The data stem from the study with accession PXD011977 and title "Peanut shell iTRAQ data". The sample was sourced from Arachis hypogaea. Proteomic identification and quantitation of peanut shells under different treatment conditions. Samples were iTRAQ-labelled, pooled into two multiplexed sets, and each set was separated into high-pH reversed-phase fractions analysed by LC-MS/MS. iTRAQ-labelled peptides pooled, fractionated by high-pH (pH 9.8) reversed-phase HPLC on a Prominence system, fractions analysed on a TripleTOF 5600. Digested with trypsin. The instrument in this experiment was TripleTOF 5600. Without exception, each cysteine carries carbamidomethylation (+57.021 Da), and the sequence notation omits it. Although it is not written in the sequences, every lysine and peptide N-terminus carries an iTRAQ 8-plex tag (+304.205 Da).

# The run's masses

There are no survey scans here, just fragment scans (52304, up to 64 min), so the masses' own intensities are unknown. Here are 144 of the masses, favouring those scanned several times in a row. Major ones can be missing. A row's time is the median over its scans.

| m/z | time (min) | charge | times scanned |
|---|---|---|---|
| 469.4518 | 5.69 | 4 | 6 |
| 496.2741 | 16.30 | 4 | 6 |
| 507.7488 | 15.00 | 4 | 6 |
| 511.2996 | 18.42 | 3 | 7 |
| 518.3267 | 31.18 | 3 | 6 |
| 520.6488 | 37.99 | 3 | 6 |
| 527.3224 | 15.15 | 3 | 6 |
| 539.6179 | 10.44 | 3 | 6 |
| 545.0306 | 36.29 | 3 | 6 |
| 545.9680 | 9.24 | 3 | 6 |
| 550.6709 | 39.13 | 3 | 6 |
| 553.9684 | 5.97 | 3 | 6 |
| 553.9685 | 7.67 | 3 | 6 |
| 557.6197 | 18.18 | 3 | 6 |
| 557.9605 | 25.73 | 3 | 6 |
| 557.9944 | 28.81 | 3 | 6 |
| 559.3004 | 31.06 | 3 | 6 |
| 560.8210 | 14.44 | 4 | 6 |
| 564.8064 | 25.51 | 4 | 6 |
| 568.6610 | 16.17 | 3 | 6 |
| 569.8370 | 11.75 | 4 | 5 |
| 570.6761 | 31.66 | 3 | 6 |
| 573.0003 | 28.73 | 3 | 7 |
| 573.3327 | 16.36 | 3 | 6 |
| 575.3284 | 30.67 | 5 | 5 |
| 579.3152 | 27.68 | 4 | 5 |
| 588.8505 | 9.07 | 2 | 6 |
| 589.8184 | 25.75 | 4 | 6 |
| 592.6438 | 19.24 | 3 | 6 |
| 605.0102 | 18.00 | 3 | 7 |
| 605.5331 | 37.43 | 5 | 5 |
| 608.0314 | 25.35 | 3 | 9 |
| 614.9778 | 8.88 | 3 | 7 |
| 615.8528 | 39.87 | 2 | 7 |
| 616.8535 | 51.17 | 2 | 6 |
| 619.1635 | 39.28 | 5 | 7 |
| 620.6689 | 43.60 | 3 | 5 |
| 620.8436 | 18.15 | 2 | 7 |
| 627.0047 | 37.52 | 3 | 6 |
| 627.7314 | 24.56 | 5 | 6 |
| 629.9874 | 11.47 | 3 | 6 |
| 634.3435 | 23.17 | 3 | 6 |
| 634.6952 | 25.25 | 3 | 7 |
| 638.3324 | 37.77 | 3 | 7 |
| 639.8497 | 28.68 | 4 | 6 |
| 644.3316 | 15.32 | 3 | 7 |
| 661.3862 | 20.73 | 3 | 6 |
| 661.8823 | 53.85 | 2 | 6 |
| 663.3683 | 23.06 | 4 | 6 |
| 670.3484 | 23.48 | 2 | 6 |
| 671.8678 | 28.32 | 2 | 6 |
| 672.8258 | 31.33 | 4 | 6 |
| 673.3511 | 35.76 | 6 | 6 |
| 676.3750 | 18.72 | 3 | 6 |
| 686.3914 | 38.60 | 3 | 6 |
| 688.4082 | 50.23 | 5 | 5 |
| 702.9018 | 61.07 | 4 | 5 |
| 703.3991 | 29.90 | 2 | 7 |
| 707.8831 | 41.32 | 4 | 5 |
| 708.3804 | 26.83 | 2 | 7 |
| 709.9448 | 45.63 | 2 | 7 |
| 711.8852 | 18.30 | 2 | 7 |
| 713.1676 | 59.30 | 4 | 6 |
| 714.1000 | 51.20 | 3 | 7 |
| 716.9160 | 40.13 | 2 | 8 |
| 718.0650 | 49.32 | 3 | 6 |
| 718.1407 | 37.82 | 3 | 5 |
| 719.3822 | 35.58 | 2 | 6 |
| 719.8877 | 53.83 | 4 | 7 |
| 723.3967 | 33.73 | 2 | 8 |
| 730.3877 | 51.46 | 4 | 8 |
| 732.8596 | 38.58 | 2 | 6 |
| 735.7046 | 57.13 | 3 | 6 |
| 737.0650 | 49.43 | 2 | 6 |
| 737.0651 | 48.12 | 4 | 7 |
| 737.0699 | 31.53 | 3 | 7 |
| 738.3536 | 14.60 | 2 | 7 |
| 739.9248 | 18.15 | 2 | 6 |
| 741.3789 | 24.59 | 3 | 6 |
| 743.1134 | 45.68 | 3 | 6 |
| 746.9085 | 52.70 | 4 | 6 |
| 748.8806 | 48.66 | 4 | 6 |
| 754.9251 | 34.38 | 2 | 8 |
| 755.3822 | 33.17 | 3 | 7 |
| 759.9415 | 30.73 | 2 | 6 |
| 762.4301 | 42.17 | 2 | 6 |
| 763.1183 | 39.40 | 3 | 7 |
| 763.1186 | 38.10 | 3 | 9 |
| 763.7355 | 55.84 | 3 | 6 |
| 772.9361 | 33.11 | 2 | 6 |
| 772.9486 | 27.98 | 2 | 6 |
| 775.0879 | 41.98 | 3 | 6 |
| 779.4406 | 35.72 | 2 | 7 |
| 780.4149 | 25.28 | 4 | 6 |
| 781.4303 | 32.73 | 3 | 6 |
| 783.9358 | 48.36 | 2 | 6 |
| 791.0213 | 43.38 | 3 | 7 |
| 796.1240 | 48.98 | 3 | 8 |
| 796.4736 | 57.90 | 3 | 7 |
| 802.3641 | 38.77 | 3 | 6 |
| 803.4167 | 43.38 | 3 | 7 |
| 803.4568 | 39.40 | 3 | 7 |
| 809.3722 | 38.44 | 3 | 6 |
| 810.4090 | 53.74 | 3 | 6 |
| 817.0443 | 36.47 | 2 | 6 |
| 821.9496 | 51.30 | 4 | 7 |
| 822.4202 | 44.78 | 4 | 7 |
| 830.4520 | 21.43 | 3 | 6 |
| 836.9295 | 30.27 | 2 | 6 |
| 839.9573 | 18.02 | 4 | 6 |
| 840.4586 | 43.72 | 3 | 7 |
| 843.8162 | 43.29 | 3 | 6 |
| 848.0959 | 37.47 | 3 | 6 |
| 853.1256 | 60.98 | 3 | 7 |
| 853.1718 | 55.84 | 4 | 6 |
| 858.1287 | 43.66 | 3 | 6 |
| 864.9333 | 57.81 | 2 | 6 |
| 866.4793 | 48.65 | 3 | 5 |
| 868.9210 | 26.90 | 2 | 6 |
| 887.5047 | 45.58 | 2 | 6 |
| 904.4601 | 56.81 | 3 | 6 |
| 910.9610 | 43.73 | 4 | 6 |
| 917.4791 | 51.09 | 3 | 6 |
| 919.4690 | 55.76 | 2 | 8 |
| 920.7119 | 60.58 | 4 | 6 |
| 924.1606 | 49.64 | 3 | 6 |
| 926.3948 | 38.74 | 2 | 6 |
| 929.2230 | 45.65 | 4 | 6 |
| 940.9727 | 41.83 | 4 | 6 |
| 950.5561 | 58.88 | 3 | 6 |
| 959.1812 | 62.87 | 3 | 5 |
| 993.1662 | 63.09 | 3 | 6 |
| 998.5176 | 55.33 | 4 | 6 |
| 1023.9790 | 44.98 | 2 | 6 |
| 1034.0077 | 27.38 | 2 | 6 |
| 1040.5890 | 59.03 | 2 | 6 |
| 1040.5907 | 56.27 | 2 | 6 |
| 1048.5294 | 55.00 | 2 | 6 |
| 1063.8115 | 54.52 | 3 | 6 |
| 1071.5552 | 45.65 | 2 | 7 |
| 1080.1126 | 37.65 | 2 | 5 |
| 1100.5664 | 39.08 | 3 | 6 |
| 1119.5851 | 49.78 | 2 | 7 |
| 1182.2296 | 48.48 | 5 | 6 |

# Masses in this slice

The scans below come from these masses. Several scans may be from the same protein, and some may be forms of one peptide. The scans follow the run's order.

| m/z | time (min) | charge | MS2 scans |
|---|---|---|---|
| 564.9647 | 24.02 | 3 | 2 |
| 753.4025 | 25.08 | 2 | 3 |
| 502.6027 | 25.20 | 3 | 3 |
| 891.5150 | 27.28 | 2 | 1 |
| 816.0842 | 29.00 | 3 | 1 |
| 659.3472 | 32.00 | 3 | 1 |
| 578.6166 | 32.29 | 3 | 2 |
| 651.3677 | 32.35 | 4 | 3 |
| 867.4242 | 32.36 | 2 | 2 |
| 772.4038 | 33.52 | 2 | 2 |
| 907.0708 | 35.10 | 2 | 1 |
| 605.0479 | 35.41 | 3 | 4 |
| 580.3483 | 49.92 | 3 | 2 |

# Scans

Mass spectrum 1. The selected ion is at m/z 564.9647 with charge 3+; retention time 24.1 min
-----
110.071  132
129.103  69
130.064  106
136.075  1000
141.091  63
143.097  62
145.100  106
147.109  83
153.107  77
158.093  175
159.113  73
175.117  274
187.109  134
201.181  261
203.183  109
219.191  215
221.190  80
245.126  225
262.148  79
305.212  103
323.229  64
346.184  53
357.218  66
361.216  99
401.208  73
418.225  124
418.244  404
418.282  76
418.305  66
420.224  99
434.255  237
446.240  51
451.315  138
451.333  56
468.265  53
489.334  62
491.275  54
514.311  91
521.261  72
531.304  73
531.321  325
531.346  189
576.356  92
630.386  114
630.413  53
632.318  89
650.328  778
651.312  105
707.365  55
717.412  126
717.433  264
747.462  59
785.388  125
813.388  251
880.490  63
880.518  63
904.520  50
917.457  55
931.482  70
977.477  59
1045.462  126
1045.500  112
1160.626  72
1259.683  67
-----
Putative peptide: ETDYYSVLGVSR
Probability: 99%
Source protein: Chaperone protein DnaJ (Ahy_A10g050306, A0A445B914)
Ion assignments:
m/z 136.08: Imm-Y
m/z 650.33: b3
m/z 418.24: y4
m/z 531.32: y5
m/z 175.12: y1
m/z 717.43: y7
m/z 813.39: b4
m/z 434.26: b1
m/z 245.13: y2-17
m/z 158.09: y1-17
m/z 1045.46: b6-18
m/z 785.39: a4
m/z 630.39: y6
m/z 305.21: cleaved tag
m/z 361.22: y3
m/z 632.32: b3-18
m/z 262.15: y2
m/z 401.21: y4-17
m/z 880.49: y8

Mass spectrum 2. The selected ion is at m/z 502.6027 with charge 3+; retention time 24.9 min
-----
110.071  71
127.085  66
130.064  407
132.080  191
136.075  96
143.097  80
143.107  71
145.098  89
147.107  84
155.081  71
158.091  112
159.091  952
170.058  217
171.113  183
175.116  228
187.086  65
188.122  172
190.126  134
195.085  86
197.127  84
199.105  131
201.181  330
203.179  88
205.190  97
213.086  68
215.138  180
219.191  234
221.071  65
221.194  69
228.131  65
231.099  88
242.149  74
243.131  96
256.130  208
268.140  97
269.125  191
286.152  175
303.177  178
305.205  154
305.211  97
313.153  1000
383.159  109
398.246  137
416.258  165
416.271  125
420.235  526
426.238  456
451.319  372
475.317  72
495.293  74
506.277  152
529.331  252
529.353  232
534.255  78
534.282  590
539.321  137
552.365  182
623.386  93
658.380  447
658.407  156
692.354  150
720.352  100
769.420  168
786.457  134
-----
Putative peptide: DNWQELIQR
Probability: 99%
Source protein: Ribulose-phosphate 3-epimerase (Ahy_A10g047817, A0A445B3J5)
Ion assignments:
m/z 159.09: Imm-W
m/z 534.28: b2
m/z 420.24: b1
m/z 658.38: y5
m/z 529.35: y4
m/z 175.12: y1
m/z 303.18: y2
m/z 286.15: y2-17
m/z 769.42: y6-17
m/z 416.26: y3
m/z 506.28: a2
m/z 692.35: a3
m/z 398.25: y3-18
m/z 786.46: y6
m/z 158.09: y1-17
m/z 720.35: b3
m/z 305.21: cleaved tag

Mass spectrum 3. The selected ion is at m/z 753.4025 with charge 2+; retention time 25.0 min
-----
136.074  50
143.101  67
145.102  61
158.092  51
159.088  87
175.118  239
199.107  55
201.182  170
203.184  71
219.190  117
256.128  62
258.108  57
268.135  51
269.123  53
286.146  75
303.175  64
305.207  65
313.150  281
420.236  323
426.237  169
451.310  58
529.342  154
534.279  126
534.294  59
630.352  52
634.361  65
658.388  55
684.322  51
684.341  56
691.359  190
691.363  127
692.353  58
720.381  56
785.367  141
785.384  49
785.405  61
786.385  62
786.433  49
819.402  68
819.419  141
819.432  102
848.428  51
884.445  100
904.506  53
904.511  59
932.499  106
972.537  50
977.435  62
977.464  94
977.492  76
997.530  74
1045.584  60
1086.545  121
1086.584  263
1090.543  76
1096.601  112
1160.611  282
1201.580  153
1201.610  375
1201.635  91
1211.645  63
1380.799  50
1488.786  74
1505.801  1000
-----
Same neutral mass as scan 2, in a different charge state and at about the same time. The peaks in common include scan 2's b1, b2, y1, y2, y4 and y5.
Putative peptide: DNWQELIQR
Probability: 99%
Source protein: Ribulose-phosphate 3-epimerase (Ahy_A10g047817, A0A445B3J5)
Ion assignments:
m/z 1505.80: p
m/z 420.24: b1
m/z 1086.58: y8
m/z 175.12: y1
m/z 529.34: y4
m/z 534.28: b2
m/z 977.46: b5
m/z 1090.54: b6
m/z 286.15: y2-17
m/z 303.18: y2
m/z 692.35: a3
m/z 658.39: y5
m/z 158.09: y1-17
m/z 848.43: b4
m/z 972.54: y7
m/z 786.43: y6
Another precursor seems to contribute: RDDQILNVLVTYTASSR, 3+, precursor 752.41. Ions: b3 691.36, b4 819.42, y8 884.45, y9 997.53, b6 1045.58, y10 1096.60

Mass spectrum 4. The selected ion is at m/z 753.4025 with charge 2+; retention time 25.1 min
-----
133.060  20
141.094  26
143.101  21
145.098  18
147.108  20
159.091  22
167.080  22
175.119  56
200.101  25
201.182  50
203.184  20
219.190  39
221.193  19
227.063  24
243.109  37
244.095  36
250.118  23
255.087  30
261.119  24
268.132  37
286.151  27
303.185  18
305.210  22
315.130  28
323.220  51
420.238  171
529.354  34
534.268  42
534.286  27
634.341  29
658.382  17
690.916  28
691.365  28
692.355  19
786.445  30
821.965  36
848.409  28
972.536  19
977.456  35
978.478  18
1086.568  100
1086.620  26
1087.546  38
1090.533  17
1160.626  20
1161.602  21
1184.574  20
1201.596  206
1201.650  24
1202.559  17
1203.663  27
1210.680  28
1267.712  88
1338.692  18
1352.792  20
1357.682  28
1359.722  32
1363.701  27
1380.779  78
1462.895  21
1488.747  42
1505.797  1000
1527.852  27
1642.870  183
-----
The same precursor as scan 3 and at about the same time. Shared peaks include scan 3's b5, b6, y1, y4, y5, y6, y7 and y8.
Putative peptide: DNWQELIQR
Probability: 99%
Source protein: Ribulose-phosphate 3-epimerase (Ahy_A10g047817, A0A445B3J5)
Ion assignments:
m/z 1505.80: p
m/z 420.24: b1
m/z 1086.57: y8
m/z 175.12: y1
m/z 977.46: b5
m/z 529.35: y4
m/z 786.45: y6
m/z 848.41: b4
m/z 534.29: b2
m/z 286.15: y2-17
m/z 305.21: cleaved tag
m/z 159.09: Imm-W
m/z 692.36: a3
m/z 972.54: y7
m/z 658.38: y5
m/z 1090.53: b6

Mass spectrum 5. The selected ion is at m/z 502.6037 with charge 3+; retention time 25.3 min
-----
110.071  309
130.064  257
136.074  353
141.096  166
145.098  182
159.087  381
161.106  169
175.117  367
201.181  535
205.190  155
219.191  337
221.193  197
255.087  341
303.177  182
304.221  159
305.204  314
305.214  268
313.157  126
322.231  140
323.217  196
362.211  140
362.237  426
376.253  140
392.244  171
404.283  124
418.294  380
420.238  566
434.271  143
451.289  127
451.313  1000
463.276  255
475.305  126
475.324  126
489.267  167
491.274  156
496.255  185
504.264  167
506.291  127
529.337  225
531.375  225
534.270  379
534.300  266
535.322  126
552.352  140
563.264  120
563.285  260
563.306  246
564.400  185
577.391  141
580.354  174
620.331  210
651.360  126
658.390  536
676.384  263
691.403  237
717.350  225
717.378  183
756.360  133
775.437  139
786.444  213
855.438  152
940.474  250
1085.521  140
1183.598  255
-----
The same neutral mass as scan 3, at another charge and at about the same time. Recurring here: scan 3's b1, y1, y2, y4, y5 and y6.
Putative peptide: DNWQELIQR
Probability: 99%
Source protein: Ribulose-phosphate 3-epimerase (Ahy_A10g047817, A0A445B3J5)
Ion assignments:
m/z 420.24: b1
m/z 658.39: y5
m/z 175.12: y1
m/z 305.21: cleaved tag
m/z 529.34: y4
m/z 786.44: y6
m/z 303.18: y2
m/z 392.24: a1
m/z 506.29: a2

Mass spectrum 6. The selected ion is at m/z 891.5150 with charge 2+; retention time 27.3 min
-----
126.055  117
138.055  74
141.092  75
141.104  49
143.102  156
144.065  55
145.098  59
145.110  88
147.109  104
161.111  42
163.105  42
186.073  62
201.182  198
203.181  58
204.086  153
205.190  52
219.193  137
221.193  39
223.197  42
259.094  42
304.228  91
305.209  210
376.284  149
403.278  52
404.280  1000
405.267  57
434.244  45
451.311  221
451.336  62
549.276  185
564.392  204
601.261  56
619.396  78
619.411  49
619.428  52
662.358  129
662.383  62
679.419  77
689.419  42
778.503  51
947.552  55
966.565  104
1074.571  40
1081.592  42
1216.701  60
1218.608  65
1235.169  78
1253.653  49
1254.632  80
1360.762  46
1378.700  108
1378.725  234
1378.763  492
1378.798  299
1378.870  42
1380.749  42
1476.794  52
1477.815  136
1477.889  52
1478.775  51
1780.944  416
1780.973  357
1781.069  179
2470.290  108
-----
Putative peptide: VPTVDGMVDLK
Probability: 99%
Source protein: Chaperone protein DnaJ (Ahy_A10g050306, A0A445B914)
Ion assignments:
m/z 404.28: b1
m/z 1378.76: y10
m/z 451.31: y1
m/z 564.39: y2
m/z 376.28: a1
m/z 966.57: y6
m/z 679.42: y3
m/z 778.50: y4
m/z 1360.76: y10-18
m/z 1081.59: y7

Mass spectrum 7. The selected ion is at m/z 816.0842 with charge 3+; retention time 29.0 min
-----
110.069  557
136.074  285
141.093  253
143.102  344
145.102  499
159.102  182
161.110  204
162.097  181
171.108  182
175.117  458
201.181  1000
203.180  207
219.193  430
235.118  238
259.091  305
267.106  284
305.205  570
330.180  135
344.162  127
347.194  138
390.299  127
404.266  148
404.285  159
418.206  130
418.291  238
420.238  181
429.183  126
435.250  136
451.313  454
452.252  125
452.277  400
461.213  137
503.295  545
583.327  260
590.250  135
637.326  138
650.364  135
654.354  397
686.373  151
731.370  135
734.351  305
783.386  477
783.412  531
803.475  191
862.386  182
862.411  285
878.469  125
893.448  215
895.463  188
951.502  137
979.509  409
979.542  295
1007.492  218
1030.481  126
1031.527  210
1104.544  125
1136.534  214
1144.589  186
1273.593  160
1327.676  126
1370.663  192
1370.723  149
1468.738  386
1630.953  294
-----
Putative peptide: FMAEPVPPHEEFIDGVATR
Probability: 99%
Source protein: HSR203J protein (hsr203J, D5LG62)
Ion assignments:
m/z 110.07: Imm-H
m/z 503.30: y5
m/z 783.41: b4
m/z 175.12: y1
m/z 979.51: b6
m/z 452.28: b1
m/z 654.35: b3
m/z 734.35: y13(2+)
m/z 583.33: b2
m/z 1007.49: y9
m/z 1136.53: y10
m/z 1370.66: y12
m/z 1273.59: y11
m/z 347.19: y3
m/z 461.21: internal PPHE
m/z 590.25: internal PPHEE
m/z 330.18: y3-17
m/z 878.47: y8

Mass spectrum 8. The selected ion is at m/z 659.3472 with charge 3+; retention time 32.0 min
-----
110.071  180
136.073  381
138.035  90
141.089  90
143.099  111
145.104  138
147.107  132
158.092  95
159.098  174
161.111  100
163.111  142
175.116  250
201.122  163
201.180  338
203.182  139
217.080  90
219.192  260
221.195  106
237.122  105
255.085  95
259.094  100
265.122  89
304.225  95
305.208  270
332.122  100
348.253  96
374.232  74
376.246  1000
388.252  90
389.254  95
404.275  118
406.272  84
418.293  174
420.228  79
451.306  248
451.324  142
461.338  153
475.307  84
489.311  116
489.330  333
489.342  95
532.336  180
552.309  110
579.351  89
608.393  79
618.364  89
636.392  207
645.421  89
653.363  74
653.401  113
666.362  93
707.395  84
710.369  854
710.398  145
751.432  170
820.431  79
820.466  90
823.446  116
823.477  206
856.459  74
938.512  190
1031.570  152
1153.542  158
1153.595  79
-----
Putative peptide: AIFN(deam)SEADIGTYTIR
Probability: 95%
Source protein: NmrA-like domain-containing protein (Ahy_A07g034479, A0A445CBX6)
Ion assignments:
m/z 376.25: b1
m/z 136.07: Imm-Y
m/z 489.33: b2
m/z 175.12: y1
m/z 636.39: b3
m/z 823.48: y7
m/z 938.51: y8
m/z 751.43: b4
m/z 461.34: a2
m/z 552.31: y4
m/z 348.25: a1
m/z 158.09: y1-17
m/z 389.25: y3
m/z 820.47: b5-18
m/z 653.36: y5

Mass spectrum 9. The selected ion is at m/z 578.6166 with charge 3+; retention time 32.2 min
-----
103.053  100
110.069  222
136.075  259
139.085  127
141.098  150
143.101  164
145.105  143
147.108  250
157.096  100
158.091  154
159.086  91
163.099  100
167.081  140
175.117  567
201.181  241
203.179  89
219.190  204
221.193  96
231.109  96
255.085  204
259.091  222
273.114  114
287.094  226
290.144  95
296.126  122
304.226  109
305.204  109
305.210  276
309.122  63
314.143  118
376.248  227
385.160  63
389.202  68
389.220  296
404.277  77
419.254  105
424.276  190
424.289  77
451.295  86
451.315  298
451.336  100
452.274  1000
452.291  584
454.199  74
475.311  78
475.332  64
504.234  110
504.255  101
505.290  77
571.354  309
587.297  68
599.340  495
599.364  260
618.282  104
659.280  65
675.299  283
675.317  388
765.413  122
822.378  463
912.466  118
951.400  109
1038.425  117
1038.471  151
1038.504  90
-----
Putative peptide: FFPSEFGNDVDR
Probability: 99%
Source protein: NmrA-like domain-containing protein (Ahy_A07g034479, A0A445CBX6)
Ion assignments:
m/z 452.27: b1
m/z 175.12: y1
m/z 599.34: b2
m/z 822.38: y7
m/z 571.35: a2
m/z 389.22: y3
m/z 675.30: y6
m/z 305.21: cleaved tag
m/z 287.09: internal GND
m/z 158.09: y1-17
m/z 765.41: b4-18
m/z 912.47: b5
m/z 1038.43: y9
m/z 273.11: y2-17
m/z 504.23: y4
m/z 951.40: y8
m/z 618.28: y5
m/z 290.14: y2
m/z 424.29: a1

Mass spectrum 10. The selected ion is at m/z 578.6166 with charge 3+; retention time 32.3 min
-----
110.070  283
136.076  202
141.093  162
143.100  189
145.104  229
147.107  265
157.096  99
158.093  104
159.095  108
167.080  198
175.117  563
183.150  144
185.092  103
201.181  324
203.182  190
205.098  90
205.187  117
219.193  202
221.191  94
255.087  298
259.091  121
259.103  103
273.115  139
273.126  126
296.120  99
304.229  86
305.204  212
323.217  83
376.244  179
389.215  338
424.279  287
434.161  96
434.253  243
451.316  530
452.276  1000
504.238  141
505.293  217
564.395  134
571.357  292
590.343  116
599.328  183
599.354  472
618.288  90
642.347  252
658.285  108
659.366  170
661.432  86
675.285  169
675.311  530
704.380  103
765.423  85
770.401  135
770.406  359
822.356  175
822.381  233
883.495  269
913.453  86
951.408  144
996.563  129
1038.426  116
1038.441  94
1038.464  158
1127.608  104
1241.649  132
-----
Same precursor as scan 9 and at about the same time. Recurring here: scan 9's y1, y3, y4, y5, y6, y7, y8 and y9.
Putative peptide: FFPSEFGNDVDR
Probability: 99%
Source protein: NmrA-like domain-containing protein (Ahy_A07g034479, A0A445CBX6)
Ion assignments:
m/z 452.28: b1
m/z 175.12: y1
m/z 675.31: y6
m/z 599.35: b2
m/z 389.22: y3
m/z 571.36: a2
m/z 424.28: a1
m/z 822.38: y7
m/z 951.41: y8
m/z 504.24: y4
m/z 273.12: y2-17
m/z 658.29: y6-17
m/z 158.09: y1-17
m/z 1038.44: y9
m/z 618.29: y5
m/z 765.42: b4-18

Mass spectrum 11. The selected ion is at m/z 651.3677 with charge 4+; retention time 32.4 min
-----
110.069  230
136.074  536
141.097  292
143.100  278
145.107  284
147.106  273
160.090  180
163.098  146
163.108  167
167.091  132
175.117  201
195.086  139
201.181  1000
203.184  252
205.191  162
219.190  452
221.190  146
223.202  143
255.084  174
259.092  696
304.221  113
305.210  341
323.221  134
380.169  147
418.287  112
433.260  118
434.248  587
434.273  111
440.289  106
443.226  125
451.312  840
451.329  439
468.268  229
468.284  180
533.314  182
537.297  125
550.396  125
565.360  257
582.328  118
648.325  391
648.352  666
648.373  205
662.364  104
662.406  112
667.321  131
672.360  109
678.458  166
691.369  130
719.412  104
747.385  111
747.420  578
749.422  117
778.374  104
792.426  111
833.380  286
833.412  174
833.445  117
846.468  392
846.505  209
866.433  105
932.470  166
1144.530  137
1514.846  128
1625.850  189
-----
Putative peptide: EVDVVISTVGHGQIADQVK
Probability: 50%
Could also be: EVDVVISTVGHGQLADQVK (confidence 50%)
Source protein: NmrA-like domain-containing protein (Ahy_A07g034479, A0A445CBX6)
Ion assignments (best match):
m/z 451.31: y1
m/z 648.35: b3
m/z 434.25: b1
m/z 747.42: b4
m/z 110.07: Imm-H
m/z 846.51: y5-18
m/z 1625.85: b13
m/z 533.31: b2
m/z 678.46: y3
m/z 380.17: internal GHGQ
m/z 550.40: y2
m/z 749.42: b12(2+)
m/z 719.41: y11-18(2+)

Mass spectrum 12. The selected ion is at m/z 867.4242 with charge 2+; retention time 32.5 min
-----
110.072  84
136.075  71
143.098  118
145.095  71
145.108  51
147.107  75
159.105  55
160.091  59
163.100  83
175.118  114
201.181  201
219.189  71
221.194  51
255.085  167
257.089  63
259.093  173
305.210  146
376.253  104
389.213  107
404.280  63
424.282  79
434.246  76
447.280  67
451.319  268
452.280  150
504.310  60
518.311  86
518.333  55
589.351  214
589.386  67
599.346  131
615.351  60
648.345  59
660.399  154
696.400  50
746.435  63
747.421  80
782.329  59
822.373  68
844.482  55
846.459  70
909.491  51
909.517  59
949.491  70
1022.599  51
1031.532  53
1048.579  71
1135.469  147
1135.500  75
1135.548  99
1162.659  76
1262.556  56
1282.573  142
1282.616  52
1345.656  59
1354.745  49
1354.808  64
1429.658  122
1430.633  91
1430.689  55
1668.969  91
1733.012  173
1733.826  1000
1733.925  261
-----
The same neutral mass as scan 9, at another charge and at about the same time. The peaks in common include scan 9's b1, b2, y1, y3 and y7.
Putative peptide: FFPSEFGNDVDR
Probability: 90%
Source protein: NmrA-like domain-containing protein (Ahy_A07g034479, A0A445CBX6)
Ion assignments:
m/z 452.28: b1
m/z 305.21: cleaved tag
m/z 1282.57: y11
m/z 599.35: b2
m/z 175.12: y1
m/z 389.21: y3
m/z 424.28: a1
m/z 1135.50: y10
m/z 822.37: y7
m/z 696.40: b3

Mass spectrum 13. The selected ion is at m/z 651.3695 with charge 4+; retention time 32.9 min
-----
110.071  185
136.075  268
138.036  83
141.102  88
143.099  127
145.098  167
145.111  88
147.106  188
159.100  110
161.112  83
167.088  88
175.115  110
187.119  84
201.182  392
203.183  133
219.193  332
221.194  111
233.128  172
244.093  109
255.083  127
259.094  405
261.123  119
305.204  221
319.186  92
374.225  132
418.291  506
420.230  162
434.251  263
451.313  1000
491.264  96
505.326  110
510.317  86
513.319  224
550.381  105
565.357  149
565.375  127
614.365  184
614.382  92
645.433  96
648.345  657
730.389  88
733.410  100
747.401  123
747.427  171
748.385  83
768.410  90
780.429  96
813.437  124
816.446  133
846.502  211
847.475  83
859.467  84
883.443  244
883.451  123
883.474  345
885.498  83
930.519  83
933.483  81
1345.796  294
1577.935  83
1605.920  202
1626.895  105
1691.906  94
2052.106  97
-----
Putative peptide: EVDVVISTVGHGQIADQVK
Probability: 45%
Could also be: EVDVVISTVGHGQLADQVK (confidence 45%)
Source protein: NmrA-like domain-containing protein (Ahy_A07g034479, A0A445CBX6)
Ion assignments (best match):
m/z 451.31: y1
m/z 648.35: b3
m/z 434.25: b1
m/z 110.07: Imm-H
m/z 813.44: b13(2+)
m/z 505.33: a2
m/z 550.38: y2
m/z 2052.11: y17-18
m/z 847.48: y5-17

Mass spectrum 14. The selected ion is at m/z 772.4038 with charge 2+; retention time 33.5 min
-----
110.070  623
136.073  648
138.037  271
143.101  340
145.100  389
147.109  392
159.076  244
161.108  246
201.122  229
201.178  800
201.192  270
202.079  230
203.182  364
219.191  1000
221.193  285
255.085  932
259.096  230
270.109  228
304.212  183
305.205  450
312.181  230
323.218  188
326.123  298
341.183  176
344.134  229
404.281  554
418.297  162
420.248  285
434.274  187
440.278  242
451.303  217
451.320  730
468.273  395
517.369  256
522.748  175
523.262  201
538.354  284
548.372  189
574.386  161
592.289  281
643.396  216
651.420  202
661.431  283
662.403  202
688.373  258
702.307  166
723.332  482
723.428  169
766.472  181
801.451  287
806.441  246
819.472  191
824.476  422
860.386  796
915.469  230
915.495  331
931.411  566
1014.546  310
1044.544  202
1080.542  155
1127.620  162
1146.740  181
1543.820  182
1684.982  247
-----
Putative peptide: VLGSYPMDTGTV
Probability: 90%
Source protein: Arogenate dehydratase (Ahy_A03g016827, A0A445E4F9)
Ion assignments:
m/z 136.07: Imm-Y
m/z 404.28: b1
m/z 824.48: b5
m/z 661.43: b4
m/z 517.37: b2
m/z 201.12: y2-18
m/z 643.40: b4-18
m/z 702.31: y7-18
m/z 574.39: b3

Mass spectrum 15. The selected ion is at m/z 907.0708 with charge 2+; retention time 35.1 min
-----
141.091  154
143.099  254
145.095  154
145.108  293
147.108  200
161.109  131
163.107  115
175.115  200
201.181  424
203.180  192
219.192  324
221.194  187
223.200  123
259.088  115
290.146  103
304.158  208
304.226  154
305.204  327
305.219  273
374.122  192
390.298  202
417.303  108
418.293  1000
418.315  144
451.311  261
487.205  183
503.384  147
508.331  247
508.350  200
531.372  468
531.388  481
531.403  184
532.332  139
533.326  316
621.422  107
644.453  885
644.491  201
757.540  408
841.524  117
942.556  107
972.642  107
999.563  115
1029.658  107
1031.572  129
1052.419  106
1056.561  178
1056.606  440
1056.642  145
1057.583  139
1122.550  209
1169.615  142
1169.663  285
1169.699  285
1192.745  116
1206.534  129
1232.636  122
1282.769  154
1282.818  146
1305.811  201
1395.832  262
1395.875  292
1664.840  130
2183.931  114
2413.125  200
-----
Putative peptide: ILIIGGTGYIGK
Probability: 99%
Source protein: NmrA-like domain-containing protein (Ahy_A07g034479, A0A445CBX6)
Ion assignments:
m/z 418.29: b1
m/z 644.45: b3
m/z 531.39: b2
m/z 1056.61: y8
m/z 757.54: b4
m/z 1169.70: y9
m/z 1395.83: y11
m/z 451.31: y1
m/z 508.33: y2
m/z 390.30: a1
m/z 1305.81: b10
m/z 1282.77: y10
m/z 503.38: a2
m/z 841.52: y5
m/z 1192.75: b9
m/z 999.56: y7
m/z 621.42: y3
m/z 942.56: y6
m/z 1029.66: b8
m/z 972.64: b7

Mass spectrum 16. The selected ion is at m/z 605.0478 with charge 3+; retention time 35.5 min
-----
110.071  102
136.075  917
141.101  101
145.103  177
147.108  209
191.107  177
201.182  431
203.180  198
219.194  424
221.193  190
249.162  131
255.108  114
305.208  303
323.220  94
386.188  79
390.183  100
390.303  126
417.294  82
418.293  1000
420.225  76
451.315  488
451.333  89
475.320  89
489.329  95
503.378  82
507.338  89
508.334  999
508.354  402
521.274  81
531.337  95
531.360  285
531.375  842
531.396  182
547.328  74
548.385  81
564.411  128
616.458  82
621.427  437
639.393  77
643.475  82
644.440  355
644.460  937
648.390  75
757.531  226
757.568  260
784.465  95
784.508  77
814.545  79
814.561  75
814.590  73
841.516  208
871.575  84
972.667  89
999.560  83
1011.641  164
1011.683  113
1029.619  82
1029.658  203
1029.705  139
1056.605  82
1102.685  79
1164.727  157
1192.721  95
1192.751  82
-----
The same neutral mass as scan 15, at another charge and at about the same time. Recurring here: that scan's b8, b9, y1, y2, y3, y5, y7 and y8.
Putative peptide: ILIIGGTGYIGK
Probability: 99%
Source protein: NmrA-like domain-containing protein (Ahy_A07g034479, A0A445CBX6)
Ion assignments:
m/z 418.29: b1
m/z 508.33: y2
m/z 644.46: b3
m/z 136.08: Imm-Y
m/z 531.38: b2
m/z 451.32: y1
m/z 621.43: y3
m/z 305.21: cleaved tag
m/z 757.53: b4
m/z 841.52: y5
m/z 1029.66: b8
m/z 1011.64: b8-18
m/z 1164.73: a9
m/z 390.30: a1
m/z 1192.72: b9
m/z 871.58: b6
m/z 999.56: y7
m/z 1056.61: y8
m/z 503.38: a2
m/z 616.46: a3
m/z 814.56: b5

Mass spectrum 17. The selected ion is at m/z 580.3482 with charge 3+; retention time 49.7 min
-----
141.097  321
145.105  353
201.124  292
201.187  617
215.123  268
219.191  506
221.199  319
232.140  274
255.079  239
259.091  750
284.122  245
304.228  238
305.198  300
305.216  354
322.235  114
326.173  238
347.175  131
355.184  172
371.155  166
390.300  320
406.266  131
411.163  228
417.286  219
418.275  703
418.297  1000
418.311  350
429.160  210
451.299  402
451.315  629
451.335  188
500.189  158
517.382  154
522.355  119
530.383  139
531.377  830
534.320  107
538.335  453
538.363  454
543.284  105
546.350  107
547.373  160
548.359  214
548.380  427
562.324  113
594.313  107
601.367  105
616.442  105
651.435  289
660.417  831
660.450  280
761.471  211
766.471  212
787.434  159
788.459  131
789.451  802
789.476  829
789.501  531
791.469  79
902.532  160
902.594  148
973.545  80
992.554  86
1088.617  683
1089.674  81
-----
Putative peptide: LIEELADLSK
Probability: 99%
Source protein: Chaperone protein DnaJ (Ahy_A10g050306, A0A445B914)
Ion assignments:
m/z 418.30: b1
m/z 660.42: b3
m/z 531.38: b2
m/z 789.48: b4
m/z 1088.62: b7
m/z 451.32: y1
m/z 390.30: a1
m/z 651.44: y3
m/z 766.47: y4
m/z 761.47: a4
m/z 902.53: b5

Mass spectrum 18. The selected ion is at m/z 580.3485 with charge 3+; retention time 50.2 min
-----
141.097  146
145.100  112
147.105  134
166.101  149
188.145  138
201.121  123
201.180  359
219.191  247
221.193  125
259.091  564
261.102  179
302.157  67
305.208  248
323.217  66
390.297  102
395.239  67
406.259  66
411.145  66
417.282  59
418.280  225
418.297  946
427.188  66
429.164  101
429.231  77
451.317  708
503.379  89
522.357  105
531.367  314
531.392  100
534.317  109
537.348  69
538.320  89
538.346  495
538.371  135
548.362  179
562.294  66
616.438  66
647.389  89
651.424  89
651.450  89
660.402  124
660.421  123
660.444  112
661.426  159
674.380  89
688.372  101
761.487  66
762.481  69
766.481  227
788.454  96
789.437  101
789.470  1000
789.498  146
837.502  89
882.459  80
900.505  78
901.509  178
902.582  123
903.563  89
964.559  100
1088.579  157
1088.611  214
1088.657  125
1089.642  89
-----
The same precursor as scan 17. Shared peaks include scan 17's b1, b3, b4, b7, y1 and y3.
Putative peptide: LIEELADLSK
Probability: 99%
Source protein: Chaperone protein DnaJ (Ahy_A10g050306, A0A445B914)
Ion assignments:
m/z 789.47: b4
m/z 418.30: b1
m/z 451.32: y1
m/z 538.35: y2
m/z 1088.61: b7
m/z 660.42: b3
m/z 390.30: a1
m/z 651.42: y3
m/z 837.50: y5
m/z 503.38: a2

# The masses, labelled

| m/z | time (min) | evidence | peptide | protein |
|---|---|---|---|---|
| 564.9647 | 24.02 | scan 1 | ETDYYSVLGVSR | Chaperone protein DnaJ (A0A445B914) |
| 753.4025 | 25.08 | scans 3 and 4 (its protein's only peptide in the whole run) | DNWQELIQR | Ribulose-phosphate 3-epimerase (A0A445B3J5) (rests on one peptide) |
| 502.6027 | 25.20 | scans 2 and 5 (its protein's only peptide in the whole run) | DNWQELIQR | Ribulose-phosphate 3-epimerase (A0A445B3J5) (rests on one peptide) |
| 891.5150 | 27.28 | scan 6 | VPTVDGMVDLK | Chaperone protein DnaJ (A0A445B914) |
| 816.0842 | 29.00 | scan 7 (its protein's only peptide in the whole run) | FMAEPVPPHEEFIDGVATR | hsr203J (rests on one peptide) |
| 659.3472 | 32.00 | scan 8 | AIFN(deam)SEADIGTYTIR | NmrA-like domain-containing protein (A0A445CBX6) |
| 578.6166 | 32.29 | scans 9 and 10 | FFPSEFGNDVDR | NmrA-like domain-containing protein (A0A445CBX6) |
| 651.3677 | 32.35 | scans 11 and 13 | EVDVVISTVGHGQIADQVK (I or L uncertain) | NmrA-like domain-containing protein (A0A445CBX6) |
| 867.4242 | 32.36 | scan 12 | FFPSEFGNDVDR | NmrA-like domain-containing protein (A0A445CBX6) |
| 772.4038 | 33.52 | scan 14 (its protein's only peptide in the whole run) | VLGSYPMDTGTV | Arogenate dehydratase (A0A445E4F9) (rests on one peptide) |
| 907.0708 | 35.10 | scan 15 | ILIIGGTGYIGK | NmrA-like domain-containing protein (A0A445CBX6) |
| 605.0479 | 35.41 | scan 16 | ILIIGGTGYIGK | NmrA-like domain-containing protein (A0A445CBX6) |
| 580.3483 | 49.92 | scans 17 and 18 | LIEELADLSK | Chaperone protein DnaJ (A0A445B914) |

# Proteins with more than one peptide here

- Scans 1, 6, 17 and 18: 3 peptides of Chaperone protein DnaJ (Ahy_A10g050306, A0A445B914). These scans cover residues 81-92, 364-374 and 423-432 of its 444 residues.
- Scans 8, 9, 10, 11, 12, 13, 15 and 16: 4 peptides of NmrA-like domain-containing protein (Ahy_A07g034479, A0A445CBX6). These scans cover residues 8-19, 77-95, 109-120 and 189-203 of its 311 residues.